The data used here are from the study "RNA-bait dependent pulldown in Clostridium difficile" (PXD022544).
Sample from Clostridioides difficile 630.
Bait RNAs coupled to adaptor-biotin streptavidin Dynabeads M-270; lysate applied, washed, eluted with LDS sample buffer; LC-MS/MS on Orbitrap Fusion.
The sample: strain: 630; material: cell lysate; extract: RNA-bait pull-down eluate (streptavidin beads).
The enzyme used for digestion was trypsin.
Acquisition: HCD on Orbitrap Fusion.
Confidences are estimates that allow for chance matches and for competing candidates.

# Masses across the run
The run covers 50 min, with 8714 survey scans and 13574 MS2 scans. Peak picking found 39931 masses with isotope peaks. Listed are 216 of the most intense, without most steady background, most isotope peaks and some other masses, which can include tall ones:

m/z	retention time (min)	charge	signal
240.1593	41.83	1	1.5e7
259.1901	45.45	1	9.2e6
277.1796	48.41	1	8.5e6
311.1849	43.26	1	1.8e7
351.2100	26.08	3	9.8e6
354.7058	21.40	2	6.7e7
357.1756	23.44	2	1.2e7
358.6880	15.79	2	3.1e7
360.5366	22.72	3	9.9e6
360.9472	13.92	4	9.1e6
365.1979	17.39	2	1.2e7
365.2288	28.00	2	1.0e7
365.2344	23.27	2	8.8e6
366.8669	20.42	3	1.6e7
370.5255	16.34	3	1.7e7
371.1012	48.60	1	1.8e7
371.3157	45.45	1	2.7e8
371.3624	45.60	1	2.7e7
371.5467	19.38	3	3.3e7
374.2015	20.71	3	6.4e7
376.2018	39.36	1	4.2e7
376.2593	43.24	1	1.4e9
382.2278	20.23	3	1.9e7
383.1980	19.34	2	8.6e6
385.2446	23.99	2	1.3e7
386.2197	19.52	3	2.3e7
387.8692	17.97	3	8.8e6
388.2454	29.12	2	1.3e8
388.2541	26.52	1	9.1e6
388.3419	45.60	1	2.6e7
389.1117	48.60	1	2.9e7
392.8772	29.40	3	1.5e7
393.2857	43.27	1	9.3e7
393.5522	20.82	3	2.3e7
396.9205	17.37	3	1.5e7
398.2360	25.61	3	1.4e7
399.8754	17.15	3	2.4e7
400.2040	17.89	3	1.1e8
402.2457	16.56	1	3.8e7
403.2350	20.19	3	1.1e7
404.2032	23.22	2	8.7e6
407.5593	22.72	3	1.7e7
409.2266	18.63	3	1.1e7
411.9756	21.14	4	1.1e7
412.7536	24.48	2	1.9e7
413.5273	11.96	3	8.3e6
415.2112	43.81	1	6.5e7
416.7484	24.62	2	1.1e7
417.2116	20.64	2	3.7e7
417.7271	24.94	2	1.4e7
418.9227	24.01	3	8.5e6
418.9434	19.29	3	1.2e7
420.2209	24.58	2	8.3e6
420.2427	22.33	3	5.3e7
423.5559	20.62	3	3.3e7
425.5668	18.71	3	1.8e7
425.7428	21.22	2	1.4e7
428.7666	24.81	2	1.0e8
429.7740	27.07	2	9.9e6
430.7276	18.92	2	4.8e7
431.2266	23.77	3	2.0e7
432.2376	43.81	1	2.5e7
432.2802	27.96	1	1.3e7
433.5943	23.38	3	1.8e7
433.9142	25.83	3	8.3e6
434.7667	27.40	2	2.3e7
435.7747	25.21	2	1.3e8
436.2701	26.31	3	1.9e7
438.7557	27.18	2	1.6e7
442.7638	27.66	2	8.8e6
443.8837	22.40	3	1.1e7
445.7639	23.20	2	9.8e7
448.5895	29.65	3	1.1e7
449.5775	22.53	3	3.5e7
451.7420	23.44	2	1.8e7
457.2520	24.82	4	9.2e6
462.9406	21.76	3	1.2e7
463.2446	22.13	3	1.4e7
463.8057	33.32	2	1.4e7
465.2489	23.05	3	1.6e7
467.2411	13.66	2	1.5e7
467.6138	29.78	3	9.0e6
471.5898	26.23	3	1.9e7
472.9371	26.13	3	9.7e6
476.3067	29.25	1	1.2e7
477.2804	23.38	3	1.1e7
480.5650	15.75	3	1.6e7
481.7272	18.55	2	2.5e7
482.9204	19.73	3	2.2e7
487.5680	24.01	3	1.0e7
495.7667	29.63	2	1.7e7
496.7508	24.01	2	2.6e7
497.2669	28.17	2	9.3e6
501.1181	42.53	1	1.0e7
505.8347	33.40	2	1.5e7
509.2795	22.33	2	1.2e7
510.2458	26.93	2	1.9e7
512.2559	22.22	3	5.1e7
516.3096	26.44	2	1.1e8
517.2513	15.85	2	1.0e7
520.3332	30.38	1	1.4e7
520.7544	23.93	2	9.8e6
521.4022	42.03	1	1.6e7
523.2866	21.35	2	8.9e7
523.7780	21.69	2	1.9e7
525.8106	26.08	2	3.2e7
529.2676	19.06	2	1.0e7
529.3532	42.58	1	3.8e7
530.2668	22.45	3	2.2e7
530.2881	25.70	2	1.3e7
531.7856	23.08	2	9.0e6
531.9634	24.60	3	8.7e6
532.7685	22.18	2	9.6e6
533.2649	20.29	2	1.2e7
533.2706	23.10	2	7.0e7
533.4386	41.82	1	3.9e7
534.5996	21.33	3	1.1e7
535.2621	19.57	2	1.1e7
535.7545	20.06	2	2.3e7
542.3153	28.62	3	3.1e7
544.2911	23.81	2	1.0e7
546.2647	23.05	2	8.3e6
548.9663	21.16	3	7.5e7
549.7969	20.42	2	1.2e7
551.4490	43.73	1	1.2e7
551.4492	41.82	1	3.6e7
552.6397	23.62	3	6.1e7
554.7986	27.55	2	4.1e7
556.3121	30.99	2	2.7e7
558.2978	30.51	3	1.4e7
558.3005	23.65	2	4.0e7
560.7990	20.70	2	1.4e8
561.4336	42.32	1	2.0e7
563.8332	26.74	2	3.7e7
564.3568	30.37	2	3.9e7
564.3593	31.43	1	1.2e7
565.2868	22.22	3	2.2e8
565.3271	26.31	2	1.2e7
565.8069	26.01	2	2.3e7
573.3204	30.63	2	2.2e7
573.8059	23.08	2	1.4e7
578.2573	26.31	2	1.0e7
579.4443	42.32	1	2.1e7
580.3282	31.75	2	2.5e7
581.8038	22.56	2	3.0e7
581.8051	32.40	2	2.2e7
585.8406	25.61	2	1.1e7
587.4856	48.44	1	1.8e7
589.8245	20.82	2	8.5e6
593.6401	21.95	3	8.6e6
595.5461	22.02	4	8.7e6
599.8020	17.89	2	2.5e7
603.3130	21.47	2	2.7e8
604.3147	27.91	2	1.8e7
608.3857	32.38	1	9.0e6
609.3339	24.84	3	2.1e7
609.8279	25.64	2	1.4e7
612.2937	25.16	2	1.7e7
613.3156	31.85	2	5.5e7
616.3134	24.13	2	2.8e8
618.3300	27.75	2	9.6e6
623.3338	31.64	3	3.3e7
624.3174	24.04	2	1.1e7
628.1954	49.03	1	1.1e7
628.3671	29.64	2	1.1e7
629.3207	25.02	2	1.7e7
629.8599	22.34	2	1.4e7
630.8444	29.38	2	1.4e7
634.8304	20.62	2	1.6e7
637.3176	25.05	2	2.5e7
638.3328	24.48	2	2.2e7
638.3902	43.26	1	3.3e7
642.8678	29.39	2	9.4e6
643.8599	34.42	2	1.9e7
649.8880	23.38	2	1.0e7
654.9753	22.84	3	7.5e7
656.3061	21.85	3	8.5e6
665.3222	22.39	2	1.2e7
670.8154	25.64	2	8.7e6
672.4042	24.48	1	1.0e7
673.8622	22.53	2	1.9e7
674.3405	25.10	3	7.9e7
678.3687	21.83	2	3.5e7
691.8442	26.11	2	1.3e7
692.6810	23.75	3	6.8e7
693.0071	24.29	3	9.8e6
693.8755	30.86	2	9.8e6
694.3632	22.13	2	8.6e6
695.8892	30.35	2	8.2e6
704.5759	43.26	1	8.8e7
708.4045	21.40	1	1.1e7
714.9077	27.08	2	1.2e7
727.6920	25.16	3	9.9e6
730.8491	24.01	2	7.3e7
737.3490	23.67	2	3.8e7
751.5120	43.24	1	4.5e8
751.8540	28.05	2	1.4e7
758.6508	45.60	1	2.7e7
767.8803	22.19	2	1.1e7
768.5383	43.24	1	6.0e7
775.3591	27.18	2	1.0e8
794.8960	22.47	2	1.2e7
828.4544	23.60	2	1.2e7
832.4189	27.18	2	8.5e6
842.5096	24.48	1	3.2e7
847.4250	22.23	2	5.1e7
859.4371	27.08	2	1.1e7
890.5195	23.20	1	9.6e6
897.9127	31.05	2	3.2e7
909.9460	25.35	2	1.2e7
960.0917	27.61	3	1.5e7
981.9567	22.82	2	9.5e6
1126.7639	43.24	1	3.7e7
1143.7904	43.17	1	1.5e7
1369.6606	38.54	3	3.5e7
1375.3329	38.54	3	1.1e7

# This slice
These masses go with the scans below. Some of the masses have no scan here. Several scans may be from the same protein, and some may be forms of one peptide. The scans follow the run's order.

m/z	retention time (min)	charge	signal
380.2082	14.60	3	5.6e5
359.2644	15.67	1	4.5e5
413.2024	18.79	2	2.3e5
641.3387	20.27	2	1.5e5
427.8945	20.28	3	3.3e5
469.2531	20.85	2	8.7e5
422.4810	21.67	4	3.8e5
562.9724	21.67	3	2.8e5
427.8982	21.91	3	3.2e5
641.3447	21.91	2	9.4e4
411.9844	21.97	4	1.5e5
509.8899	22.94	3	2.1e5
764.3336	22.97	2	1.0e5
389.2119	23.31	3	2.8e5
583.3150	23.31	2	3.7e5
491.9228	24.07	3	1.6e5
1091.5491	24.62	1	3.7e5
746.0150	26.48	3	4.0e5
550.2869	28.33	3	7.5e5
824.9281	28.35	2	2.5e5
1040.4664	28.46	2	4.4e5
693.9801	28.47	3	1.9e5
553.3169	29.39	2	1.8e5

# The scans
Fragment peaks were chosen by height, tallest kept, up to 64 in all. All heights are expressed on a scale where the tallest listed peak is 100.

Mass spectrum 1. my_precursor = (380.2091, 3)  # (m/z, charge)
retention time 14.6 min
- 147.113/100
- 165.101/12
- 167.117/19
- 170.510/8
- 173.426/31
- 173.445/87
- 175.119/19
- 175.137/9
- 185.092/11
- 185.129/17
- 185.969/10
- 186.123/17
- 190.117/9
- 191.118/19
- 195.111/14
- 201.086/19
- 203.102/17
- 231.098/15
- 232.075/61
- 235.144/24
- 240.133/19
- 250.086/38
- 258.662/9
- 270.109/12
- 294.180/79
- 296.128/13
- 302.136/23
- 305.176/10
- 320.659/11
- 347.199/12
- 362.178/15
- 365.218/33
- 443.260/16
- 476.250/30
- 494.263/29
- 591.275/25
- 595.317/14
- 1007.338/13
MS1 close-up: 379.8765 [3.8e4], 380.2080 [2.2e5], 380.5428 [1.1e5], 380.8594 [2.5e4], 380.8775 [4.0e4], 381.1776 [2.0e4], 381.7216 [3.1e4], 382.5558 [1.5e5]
Assigned peaks: y1 +K 147.113, y2 +F 294.180, y3 +A 365.218, y4 +E 494.263, b2 +GK 186.123, b4 +KE 443.260, y4-H2O 476.250, int. TEA 302.136
Best match: GKKETTEAFK (0.99)
From: (R)-2-hydroxyisocaproyl-CoA dehydratase alpha subunit (hadB, Q5U924)

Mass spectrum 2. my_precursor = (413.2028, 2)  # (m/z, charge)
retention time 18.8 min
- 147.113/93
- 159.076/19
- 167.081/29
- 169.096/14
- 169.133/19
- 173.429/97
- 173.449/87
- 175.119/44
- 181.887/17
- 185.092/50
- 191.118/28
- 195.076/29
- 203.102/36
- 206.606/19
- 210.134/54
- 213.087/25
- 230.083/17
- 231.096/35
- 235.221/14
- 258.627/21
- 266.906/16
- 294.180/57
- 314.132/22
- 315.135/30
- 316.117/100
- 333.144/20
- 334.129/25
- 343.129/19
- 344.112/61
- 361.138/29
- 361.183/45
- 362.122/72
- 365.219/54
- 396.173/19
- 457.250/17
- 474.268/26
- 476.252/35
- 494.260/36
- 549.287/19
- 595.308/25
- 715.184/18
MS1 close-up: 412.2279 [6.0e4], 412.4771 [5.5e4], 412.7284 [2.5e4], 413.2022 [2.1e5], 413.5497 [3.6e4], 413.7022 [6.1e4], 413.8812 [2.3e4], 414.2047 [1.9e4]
Compared with scan 1, the neutral mass is about 313.21 Da lighter. Recurring here: scan 1's y1, y2, y3 and y4.
Assigned peaks: y1 +K 147.113, y2 +F 294.180, y3 +A 365.219, y4 +E 494.260, y5 +T 595.308, b2 +ET 231.096, y4-H2O 476.252, b2-H2O 213.087, b3-H2O 314.132, a2 203.102
Best match: ETTEAFK (0.98)
From: (R)-2-hydroxyisocaproyl-CoA dehydratase alpha subunit (hadB, Q5U924)

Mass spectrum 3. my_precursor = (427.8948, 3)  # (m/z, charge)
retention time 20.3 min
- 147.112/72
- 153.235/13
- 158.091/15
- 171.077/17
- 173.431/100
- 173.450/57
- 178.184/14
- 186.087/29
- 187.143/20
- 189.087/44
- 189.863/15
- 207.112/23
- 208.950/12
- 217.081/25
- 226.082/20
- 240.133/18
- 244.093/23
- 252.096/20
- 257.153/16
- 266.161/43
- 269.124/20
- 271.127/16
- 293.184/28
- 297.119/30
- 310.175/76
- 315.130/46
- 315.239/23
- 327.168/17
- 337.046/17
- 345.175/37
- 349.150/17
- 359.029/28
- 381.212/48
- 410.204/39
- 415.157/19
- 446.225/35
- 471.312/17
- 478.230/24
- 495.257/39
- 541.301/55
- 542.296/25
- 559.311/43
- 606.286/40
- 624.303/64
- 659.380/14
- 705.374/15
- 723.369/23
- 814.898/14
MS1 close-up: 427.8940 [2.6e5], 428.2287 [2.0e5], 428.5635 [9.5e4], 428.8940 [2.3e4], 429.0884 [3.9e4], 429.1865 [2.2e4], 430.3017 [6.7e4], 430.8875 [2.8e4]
Assigned peaks: y1 +K 147.112, y2 +Y 310.175, y3 +A 381.212, y4 +N 495.257, y5 +E 624.303, y6 +V 723.369, b2 +SE 217.081, b3 +K 345.175, b4 +T 446.225, b5 +I 559.311, y4-NH3 478.230, y5-H2O 606.286, b3-H2O 327.168, b5-H2O 541.301, a2 189.087, int. NA-CO 158.091, int. NA 186.087, int. EN-H2O 226.082, int. EN 244.093, int. ENA-H2O 297.119, int. ENA 315.130, int. NAY 349.150
Best match: SEKTIVENAYK (0.99)
From: Transcriptional regulator, AraC family Tn1549-like, CTn2-Orf23 (CD630_04280, Q188L4)

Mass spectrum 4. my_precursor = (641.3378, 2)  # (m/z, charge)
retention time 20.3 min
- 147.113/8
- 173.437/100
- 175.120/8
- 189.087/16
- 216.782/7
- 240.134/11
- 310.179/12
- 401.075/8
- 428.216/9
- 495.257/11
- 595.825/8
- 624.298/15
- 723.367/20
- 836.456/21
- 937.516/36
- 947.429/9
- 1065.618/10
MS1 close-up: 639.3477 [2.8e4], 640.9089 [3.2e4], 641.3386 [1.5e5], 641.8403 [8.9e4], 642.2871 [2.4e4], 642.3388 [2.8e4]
The same neutral mass as scan 3, at another charge and at about the same time. Recurring here: that scan's y1, y2, y4, y5 and y6.
Assigned peaks: y1 +K 147.113, y2 +Y 310.179, y4 +NA 495.257, y5 +E 624.298, y6 +V 723.367, y7 +I 836.456, y8 +T 937.516, b4-H2O 428.216, a2 189.087
Best match: SEKTIVENAYK (0.99)
From: Transcriptional regulator, AraC family Tn1549-like, CTn2-Orf23 (CD630_04280, Q188L4)

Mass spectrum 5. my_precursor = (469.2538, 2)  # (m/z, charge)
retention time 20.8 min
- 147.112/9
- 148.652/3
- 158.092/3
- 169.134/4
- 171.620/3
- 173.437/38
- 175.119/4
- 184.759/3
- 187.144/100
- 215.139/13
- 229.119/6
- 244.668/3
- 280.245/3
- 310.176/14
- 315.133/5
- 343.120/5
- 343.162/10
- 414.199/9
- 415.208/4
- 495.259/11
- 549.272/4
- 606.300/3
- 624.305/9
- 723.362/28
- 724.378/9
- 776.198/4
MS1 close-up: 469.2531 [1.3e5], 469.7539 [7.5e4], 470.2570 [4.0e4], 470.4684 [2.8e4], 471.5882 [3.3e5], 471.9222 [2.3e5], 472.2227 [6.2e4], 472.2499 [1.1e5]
Compared with scan 4, this peptide measures about 344.17 Da lighter. Shared peaks include that scan's y1, y2, y4, y5 and y6.
Assigned peaks: y1 +K 147.112, y2 +Y 310.176, y4 +NA 495.259, y5 +E 624.305, y6 +V 723.362, b2 +TI 215.139, y5-H2O 606.300, a2 187.144, int. VE 229.119, int. ENA 315.133, int. VEN 343.162, int. VENA 414.199
Best match: TIVENAYK (0.99)
From: Transcriptional regulator, AraC family Tn1549-like, CTn2-Orf23 (CD630_04280, Q188L4)

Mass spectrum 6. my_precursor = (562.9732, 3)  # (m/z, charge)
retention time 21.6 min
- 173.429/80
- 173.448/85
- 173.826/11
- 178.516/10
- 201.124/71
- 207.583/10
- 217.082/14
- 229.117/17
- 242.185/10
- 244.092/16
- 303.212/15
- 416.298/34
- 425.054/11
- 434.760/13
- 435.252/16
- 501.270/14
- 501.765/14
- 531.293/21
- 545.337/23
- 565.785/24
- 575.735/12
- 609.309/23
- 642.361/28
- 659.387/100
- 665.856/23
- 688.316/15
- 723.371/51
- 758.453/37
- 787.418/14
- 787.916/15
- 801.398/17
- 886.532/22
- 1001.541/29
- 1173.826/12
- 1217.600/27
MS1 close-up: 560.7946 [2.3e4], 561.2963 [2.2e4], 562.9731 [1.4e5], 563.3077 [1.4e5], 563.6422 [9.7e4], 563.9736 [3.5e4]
Assigned peaks: y2 +RK 303.212, y3 +L 416.298, y4 +E 545.337, y5 +N 659.387, y6 +V 758.453, y8 +DQ 1001.541, y8^2+ 501.270, y9^2+ +E 565.785, y10 +S 1217.600, y10^2+ 609.309, y11^2+ +L 665.856, y12^2+ +D 723.371, y13^2+ +K 787.418, b2 +IK 242.185, b7 801.398, y5-NH3 642.361, y7-H2O^2+ 434.760, y7-NH3^2+ 435.252, int. LS 201.124, int. SE 217.082, int. DL 229.117, int. DQ 244.092, y13^2+ isotope 787.916
Best match: IKDLSEDQVNELRK (0.99)
From: Small ribosomal subunit protein uS13 (rpsM, Q18CI0)

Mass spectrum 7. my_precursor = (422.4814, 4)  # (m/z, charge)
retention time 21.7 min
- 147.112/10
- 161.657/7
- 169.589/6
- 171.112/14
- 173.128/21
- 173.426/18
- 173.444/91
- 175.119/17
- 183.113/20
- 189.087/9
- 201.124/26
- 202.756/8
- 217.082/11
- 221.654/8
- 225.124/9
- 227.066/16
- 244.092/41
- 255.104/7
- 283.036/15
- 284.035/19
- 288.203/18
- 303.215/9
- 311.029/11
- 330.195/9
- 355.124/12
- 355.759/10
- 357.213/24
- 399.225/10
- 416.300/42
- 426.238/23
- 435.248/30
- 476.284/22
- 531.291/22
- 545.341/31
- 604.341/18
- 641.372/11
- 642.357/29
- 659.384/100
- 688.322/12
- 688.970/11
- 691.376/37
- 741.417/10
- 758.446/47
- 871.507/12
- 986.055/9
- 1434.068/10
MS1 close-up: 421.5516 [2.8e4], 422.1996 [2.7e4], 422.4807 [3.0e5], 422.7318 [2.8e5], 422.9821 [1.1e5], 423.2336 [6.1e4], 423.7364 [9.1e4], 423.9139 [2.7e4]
Same neutral mass as scan 6, at another charge and at about the same time. Shared peaks include that scan's y2, y3, y4, y5 and y6.
Assigned peaks: y1 +K 147.112, y2 +R 303.215, y3 +L 416.300, y4 +E 545.341, y5 +N 659.384, y5^2+ 330.195, y6 +V 758.446, b3 +IKD 357.213, y5-H2O 641.372, y5-NH3 642.357, y7-NH3^2+ 435.248
Best match: IKDLSEDQVNELRK (0.99)
From: Small ribosomal subunit protein uS13 (rpsM, Q18CI0)

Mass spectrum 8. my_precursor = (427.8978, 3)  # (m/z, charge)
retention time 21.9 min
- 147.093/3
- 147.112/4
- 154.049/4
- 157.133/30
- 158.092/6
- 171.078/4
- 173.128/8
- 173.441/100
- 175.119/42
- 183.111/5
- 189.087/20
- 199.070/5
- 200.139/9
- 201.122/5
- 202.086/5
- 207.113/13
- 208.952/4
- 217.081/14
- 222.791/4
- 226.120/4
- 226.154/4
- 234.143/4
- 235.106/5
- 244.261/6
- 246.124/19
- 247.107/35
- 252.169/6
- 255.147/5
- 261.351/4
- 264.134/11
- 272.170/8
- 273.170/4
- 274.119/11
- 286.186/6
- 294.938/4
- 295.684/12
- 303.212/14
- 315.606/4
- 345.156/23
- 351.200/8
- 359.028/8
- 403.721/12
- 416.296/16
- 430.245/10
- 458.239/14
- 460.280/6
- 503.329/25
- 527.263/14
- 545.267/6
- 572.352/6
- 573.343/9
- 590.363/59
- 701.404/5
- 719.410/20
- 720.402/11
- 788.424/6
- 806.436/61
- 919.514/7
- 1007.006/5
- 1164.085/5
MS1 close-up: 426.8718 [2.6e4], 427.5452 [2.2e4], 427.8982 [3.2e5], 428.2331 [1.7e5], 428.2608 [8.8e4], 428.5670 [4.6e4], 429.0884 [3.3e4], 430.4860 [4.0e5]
Assigned peaks: y1 +R 175.119, y2 +K 303.212, y3 +L 416.296, y4 +S 503.329, y4^2+ 252.169, y5 +S 590.363, y5^2+ 295.684, y6 +E 719.410, y7 +S 806.436, y7^2+ 403.721, y8 +I 919.514, y1-NH3 158.092, y2-NH3 286.186, y3-NH3^2+ 200.139, y5-H2O 572.352, y5-NH3 573.343, y6-H2O 701.404, y6-H2O^2+ 351.200, y7-H2O 788.424, b2-H2O 274.119, b3-H2O 345.156, b4-H2O 458.239, b5-H2O 545.267, a2 264.134, int. IS-CO 173.128, int. IS-H2O 183.111, int. SE-CO 189.087, int. SE-H2O 199.070, int. IS 201.122, int. YA-CO 207.113, int. SE 217.081, int. YA 235.106
Best match: QYAISESSLKR (0.99)
From: Transcriptional regulator, AraC family Tn1549-like, CTn2-Orf23 (CD630_04280, Q188L4)

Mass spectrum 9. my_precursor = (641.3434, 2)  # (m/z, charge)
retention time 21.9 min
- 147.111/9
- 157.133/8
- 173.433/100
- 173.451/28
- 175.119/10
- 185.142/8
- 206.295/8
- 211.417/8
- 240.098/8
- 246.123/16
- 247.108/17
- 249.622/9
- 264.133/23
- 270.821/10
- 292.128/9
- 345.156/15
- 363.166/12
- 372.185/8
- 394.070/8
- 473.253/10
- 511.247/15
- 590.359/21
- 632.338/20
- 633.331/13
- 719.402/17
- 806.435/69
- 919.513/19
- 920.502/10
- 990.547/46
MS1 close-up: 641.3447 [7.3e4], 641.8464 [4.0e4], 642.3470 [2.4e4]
The same neutral mass as scan 8, in a different charge state and at about the same time. Shared peaks include scan 8's y1, y5, y6, y7 and y8.
Assigned peaks: y1 +R 175.119, y5 590.359, y6 +E 719.402, y7 +S 806.435, y8 +I 919.513, y9 +A 990.547, b2 +QY 292.128, b3 +A 363.166, b3-H2O 345.156, a2 264.133, prec-H2O^2+ 632.338
Best match: QYAISESSLKR (0.99)
From: Transcriptional regulator, AraC family Tn1549-like, CTn2-Orf23 (CD630_04280, Q188L4)

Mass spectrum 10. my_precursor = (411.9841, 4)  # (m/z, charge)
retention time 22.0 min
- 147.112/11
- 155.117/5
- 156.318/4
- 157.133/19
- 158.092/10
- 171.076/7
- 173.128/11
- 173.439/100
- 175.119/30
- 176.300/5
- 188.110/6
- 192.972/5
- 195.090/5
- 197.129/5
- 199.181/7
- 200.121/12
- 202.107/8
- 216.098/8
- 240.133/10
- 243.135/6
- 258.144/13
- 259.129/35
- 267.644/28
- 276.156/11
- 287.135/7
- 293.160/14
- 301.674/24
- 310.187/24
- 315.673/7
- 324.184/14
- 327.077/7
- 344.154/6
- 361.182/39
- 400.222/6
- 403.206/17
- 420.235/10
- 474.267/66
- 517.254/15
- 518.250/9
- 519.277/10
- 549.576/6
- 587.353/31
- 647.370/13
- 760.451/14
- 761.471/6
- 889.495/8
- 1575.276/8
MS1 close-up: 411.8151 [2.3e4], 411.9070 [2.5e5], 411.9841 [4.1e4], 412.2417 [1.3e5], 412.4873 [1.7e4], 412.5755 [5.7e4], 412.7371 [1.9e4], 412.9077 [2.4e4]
Assigned peaks: y1 +K 147.112, y2 +E 276.156, y4 +KD 519.277, y5 +K 647.370, y5^2+ 324.184, y6 +L 760.451, y7 +E 889.495, b4 400.222, y2-H2O 258.144, y2-NH3 259.129, y5-NH3^2+ 315.673, a2 157.133
Best match: AINTVGSIELKKDEK (0.99)
From: Cobalamin biosynthesis protein CbiG (cbiG, Q180S4)

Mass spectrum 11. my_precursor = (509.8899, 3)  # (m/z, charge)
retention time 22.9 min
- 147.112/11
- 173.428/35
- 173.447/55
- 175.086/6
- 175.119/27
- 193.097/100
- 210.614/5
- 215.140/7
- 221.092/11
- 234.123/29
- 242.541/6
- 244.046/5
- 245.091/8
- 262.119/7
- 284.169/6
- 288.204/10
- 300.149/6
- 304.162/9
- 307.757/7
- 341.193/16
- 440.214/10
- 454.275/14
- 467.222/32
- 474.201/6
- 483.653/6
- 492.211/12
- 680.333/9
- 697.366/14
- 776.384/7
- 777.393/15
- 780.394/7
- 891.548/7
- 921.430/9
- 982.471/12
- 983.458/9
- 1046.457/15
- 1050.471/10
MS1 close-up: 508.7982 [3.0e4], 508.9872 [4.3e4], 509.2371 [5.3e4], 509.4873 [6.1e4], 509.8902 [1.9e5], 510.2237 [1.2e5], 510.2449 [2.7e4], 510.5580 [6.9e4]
Assigned peaks: y1 +K 147.112, y2 +H 284.169, y3 +G 341.193, y4 +L 454.275, y6 +NE 697.366, y9 +SDM[Oxidation] 1046.457, b2 +GY 221.092, y6-NH3 680.333, y7-CH4SO 780.394, a2 193.097
Best match: GYNFSDM[Oxidation]NELGHK (0.99)
From: Transcriptional regulator, AraC family Tn1549-like, CTn2-Orf23 (CD630_04280, Q188L4)

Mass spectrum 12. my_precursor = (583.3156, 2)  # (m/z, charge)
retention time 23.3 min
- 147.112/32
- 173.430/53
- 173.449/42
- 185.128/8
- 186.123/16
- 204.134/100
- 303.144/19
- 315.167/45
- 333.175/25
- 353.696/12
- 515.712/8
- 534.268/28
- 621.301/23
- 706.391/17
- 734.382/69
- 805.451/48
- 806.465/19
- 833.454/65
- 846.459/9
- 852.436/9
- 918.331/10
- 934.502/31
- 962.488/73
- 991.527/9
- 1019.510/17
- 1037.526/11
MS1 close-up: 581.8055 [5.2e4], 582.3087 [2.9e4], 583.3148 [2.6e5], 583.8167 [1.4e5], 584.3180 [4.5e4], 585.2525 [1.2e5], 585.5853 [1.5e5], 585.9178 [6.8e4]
Assigned peaks: y1 +K 147.112, y2 +G 204.134, y3 +E 333.175, y8 846.459, b4 534.268, b5 +S 621.301, b6 +L 734.382, b7 +V 833.454, b8 +E 962.488, b9 +G 1019.510, y2-H2O 186.123, y3-H2O 315.167, b2-NH3 303.144, a6 706.391, a7 805.451, a8 934.502
Best match: YRVDSLVEGK (0.99)
From: (R)-2-hydroxyisocaproyl-CoA dehydratase alpha subunit (hadB, Q5U924)

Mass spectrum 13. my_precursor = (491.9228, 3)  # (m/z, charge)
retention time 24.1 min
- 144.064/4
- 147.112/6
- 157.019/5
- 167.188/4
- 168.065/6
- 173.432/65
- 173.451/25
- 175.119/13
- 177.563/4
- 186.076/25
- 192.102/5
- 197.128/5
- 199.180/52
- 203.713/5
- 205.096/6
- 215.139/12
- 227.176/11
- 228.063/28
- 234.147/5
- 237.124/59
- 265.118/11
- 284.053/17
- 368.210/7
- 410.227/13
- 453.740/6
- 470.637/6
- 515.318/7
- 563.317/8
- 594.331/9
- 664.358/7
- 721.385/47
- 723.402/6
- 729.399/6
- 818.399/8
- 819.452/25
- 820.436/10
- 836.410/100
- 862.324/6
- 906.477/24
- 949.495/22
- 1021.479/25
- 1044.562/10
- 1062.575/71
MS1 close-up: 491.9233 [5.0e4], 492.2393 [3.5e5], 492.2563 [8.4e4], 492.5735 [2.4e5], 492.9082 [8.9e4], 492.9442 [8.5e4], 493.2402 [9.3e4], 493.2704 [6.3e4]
Assigned peaks: y1 +K 147.112, y4 +QYR 594.331, y6 +PQ 819.452, y6^2+ 410.227, y7 +S 906.477, y7^2+ 453.740, y9 +GV 1062.575, b2 +TY 265.118, y9-H2O 1044.562, a2 237.124
Best match: TYFGVSPQQYRK (0.85)
From: Transcriptional regulator, AraC family Tn1549-like, CTn2-Orf23 (CD630_04280, Q188L4)

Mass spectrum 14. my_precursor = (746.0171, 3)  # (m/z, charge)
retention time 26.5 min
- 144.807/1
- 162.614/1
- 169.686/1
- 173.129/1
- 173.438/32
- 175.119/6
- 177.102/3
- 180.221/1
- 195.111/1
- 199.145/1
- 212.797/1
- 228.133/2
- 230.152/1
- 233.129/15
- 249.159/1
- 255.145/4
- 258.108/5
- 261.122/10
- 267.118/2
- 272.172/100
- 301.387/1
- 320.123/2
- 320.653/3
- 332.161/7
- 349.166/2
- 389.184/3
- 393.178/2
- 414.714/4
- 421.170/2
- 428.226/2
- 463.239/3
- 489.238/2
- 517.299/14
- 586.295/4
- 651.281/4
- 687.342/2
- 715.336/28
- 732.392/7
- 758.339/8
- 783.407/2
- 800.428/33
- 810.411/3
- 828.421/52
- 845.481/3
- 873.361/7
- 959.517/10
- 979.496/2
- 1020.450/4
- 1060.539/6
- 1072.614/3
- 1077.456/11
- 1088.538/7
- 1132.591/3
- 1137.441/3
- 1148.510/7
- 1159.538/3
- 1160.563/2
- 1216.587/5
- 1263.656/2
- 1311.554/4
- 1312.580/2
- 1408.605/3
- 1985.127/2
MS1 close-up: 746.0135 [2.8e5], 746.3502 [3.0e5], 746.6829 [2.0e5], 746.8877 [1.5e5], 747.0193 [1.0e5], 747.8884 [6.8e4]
Assigned peaks: y1 +R 175.119, y2 +P 272.172, y5 +QAD 586.295, y7 +GD 758.339, y8 +D 873.361, y9 +F 1020.450, y10 +G 1077.456, y11 +A 1148.510, y12 +Y 1311.554, y13 +P 1408.605, b4 428.226, b7 +ETG 715.336, b8 +L 828.421, b8^2+ 414.714, b9^2+ +P 463.239, b10 +Y 1088.538, b12 +AG 1216.587, y2-NH3 255.145, b6-H2O^2+ 320.653, b7-H2O^2+ 349.166, b8-H2O 810.411, a7 687.342, a8 800.428, a10 1060.539, int. PY-CO 233.129, int. PY 261.122, int. GFD 320.123, int. PYA 332.161, int. PYAG 389.184, int. PYAGFD 651.281
Best match: RAAEETGLPYAGFDGDQADPR (0.99)
From: (R)-2-hydroxyisocaproyl-CoA dehydratase alpha subunit (hadB, Q5U924)

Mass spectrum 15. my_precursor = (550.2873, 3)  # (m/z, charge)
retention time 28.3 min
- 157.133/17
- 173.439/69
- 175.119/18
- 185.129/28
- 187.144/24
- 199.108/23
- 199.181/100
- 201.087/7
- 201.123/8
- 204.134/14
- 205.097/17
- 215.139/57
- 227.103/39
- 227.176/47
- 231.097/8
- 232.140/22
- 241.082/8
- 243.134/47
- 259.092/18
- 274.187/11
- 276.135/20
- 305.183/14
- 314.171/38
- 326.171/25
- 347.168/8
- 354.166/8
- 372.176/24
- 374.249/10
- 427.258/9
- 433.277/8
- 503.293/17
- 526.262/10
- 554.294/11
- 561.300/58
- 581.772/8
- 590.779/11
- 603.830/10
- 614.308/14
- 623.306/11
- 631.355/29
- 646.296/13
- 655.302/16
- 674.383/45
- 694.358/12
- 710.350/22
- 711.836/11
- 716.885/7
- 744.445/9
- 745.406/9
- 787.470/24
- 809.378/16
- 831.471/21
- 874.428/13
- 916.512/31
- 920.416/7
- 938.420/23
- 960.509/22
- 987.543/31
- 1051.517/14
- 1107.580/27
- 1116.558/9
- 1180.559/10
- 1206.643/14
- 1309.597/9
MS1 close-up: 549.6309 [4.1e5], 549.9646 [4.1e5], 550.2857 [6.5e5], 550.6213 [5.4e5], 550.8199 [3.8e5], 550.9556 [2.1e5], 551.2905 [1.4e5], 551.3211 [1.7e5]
Assigned peaks: y2 +GK 204.134, y3 +T 305.183, y4 +K 433.277, y6 +NM[Oxidation] 694.358, y7 +D 809.378, y8 +E 938.420, y9 +L 1051.517, y9^2+ 526.262, y10 +E 1180.559, y10^2+ 590.779, y11 +E 1309.597, y11^2+ 655.302, y12^2+ +I 711.836, b2 +LL 227.176, y8-CH4SO 874.428, y8-H2O 920.416, y10-CH4SO 1116.558, y10-H2O^2+ 581.772, y11-CH4SO^2+ 623.306, y11-H2O^2+ 646.296, a2 199.181, int. IEE-H2O 354.166, int. IEE 372.176
Best match: LLIEELEDNM[Oxidation]KTGK (0.99)
From: (R)-2-hydroxyisocaproyl-CoA dehydratase alpha subunit (hadB, Q5U924)

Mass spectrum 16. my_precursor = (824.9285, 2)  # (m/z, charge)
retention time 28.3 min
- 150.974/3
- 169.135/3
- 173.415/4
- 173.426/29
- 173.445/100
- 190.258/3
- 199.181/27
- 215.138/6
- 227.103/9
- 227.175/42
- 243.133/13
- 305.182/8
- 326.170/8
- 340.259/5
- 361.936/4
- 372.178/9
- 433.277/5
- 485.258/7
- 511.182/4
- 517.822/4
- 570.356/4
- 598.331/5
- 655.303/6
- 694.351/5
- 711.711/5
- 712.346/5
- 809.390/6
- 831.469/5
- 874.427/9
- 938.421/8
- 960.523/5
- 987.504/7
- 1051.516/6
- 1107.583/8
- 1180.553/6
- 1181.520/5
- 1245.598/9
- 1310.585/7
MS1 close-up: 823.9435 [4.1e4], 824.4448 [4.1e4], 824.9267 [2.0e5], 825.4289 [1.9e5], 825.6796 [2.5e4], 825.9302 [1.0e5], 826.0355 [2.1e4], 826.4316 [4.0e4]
The same neutral mass as scan 15, in a different charge state and at about the same time. Recurring here: that scan's y3, y4, y6, y7, y8, y9, y10 and y11^2+.
Assigned peaks: y3 +TGK 305.182, y4 +K 433.277, y6 +NM[Oxidation] 694.351, y7 +D 809.390, y8 +E 938.421, y9 +L 1051.516, y10 +E 1180.553, y11^2+ +E 655.303, b2 +LL 227.175, b3 +I 340.259, y8-CH4SO 874.427, y9-CH4SO 987.504, y11-CH4SO 1245.598, a2 199.181, int. IEE 372.178, int. LIEE 485.258
Best match: LLIEELEDNM[Oxidation]KTGK (0.99)
From: (R)-2-hydroxyisocaproyl-CoA dehydratase alpha subunit (hadB, Q5U924)

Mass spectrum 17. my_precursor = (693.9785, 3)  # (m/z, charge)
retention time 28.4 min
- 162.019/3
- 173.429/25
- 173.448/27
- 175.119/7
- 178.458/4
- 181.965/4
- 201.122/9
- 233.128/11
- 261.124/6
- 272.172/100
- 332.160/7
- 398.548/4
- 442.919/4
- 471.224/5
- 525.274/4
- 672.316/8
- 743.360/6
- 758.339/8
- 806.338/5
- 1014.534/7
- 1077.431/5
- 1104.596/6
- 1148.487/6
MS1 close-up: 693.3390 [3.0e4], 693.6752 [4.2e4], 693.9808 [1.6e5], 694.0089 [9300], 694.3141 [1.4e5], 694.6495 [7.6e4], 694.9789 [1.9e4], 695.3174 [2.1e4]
Against scan 14, the neutral mass is about 156.12 Da lighter. Shared peaks include scan 14's y1, y2, y7 and y11. Moved by the same mass: that scan's b8 to 672.316 (b7 here).
Assigned peaks: y1 +R 175.119, y2 +P 272.172, y7 758.339, y11 1148.487, b7 672.316, int. PY-CO 233.128, int. PY 261.124, int. PYA 332.160
Best match: AAEETGLPYAGFDGDQADPR (0.90)
From: (R)-2-hydroxyisocaproyl-CoA dehydratase alpha subunit (hadB, Q5U924)

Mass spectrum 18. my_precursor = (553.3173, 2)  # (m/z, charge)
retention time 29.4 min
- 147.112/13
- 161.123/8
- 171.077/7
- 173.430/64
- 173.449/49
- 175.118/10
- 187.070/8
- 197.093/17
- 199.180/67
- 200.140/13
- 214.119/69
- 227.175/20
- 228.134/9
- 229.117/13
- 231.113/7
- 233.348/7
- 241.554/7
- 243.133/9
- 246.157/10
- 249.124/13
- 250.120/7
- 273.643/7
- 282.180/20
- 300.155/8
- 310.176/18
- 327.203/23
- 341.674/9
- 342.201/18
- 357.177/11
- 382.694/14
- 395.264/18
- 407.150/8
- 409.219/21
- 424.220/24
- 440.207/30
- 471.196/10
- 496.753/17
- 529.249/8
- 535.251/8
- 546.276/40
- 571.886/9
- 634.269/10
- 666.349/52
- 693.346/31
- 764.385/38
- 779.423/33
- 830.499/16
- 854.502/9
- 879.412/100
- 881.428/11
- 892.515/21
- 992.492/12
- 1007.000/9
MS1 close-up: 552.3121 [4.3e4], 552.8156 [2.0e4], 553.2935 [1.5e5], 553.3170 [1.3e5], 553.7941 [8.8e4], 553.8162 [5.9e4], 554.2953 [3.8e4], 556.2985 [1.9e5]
Assigned peaks: y1 +K 147.112, y2 +Y 310.176, y3 +N 424.220, y5 +IE 666.349, y6 +L 779.423, y7 +L 892.515, b2 +VN 214.119, b3 +L 327.203, y4-H2O 535.251, b2-NH3 197.093, int. IEN 357.177
Best match: VNLLIENYK (0.99)
From: DUF4003 domain-containing protein (CD630_20620, Q188C9)

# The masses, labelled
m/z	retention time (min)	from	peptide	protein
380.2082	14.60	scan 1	GKKETTEAFK	hadB
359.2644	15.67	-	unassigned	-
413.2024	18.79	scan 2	ETTEAFK	hadB
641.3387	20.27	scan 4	SEKTIVENAYK	Transcriptional regulator, AraC family Tn1549-like, CTn2-Orf23 (Q188L4)
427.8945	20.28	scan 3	SEKTIVENAYK	Transcriptional regulator, AraC family Tn1549-like, CTn2-Orf23 (Q188L4)
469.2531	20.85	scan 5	TIVENAYK	Transcriptional regulator, AraC family Tn1549-like, CTn2-Orf23 (Q188L4)
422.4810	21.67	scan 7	IKDLSEDQVNELRK	rpsM
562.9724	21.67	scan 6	IKDLSEDQVNELRK	rpsM
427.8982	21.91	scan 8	QYAISESSLKR	Transcriptional regulator, AraC family Tn1549-like, CTn2-Orf23 (Q188L4)
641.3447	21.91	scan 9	QYAISESSLKR	Transcriptional regulator, AraC family Tn1549-like, CTn2-Orf23 (Q188L4)
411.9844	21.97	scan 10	AINTVGSIELKKDEK	cbiG
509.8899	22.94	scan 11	GYNFSDM[Oxidation]NELGHK	Transcriptional regulator, AraC family Tn1549-like, CTn2-Orf23 (Q188L4)
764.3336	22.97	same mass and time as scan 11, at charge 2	GYNFSDM[Oxidation]NELGHK	Transcriptional regulator, AraC family Tn1549-like, CTn2-Orf23 (Q188L4)
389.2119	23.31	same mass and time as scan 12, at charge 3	YRVDSLVEGK	hadB
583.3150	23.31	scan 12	YRVDSLVEGK	hadB
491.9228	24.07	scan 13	TYFGVSPQQYRK	Transcriptional regulator, AraC family Tn1549-like, CTn2-Orf23 (Q188L4)
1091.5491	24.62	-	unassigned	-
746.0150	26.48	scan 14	RAAEETGLPYAGFDGDQADPR	hadB
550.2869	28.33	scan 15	LLIEELEDNM[Oxidation]KTGK	hadB
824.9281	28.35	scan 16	LLIEELEDNM[Oxidation]KTGK	hadB
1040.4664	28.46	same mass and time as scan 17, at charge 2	AAEETGLPYAGFDGDQADPR	hadB
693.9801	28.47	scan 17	AAEETGLPYAGFDGDQADPR	hadB
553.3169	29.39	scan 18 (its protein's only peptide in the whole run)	VNLLIENYK	DUF4003 domain-containing protein (Q188C9) (rests on one peptide)

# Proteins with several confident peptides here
- Scans 1, 2, 12, 14, 15, 16 and 17: 6 peptides of (R)-2-hydroxyisocaproyl-CoA dehydratase alpha subunit (hadB, Q5U924). These scans cover residues 226-249, 325-334 and 359-379 of its 408 residues.
- Scans 3, 4, 5, 8, 9, 11 and 13: 5 peptides of Transcriptional regulator, AraC family Tn1549-like, CTn2-Orf23 (CD630_04280, Q188L4). These scans cover residues 2-25, 242-252 and 307-318 of its 322 residues.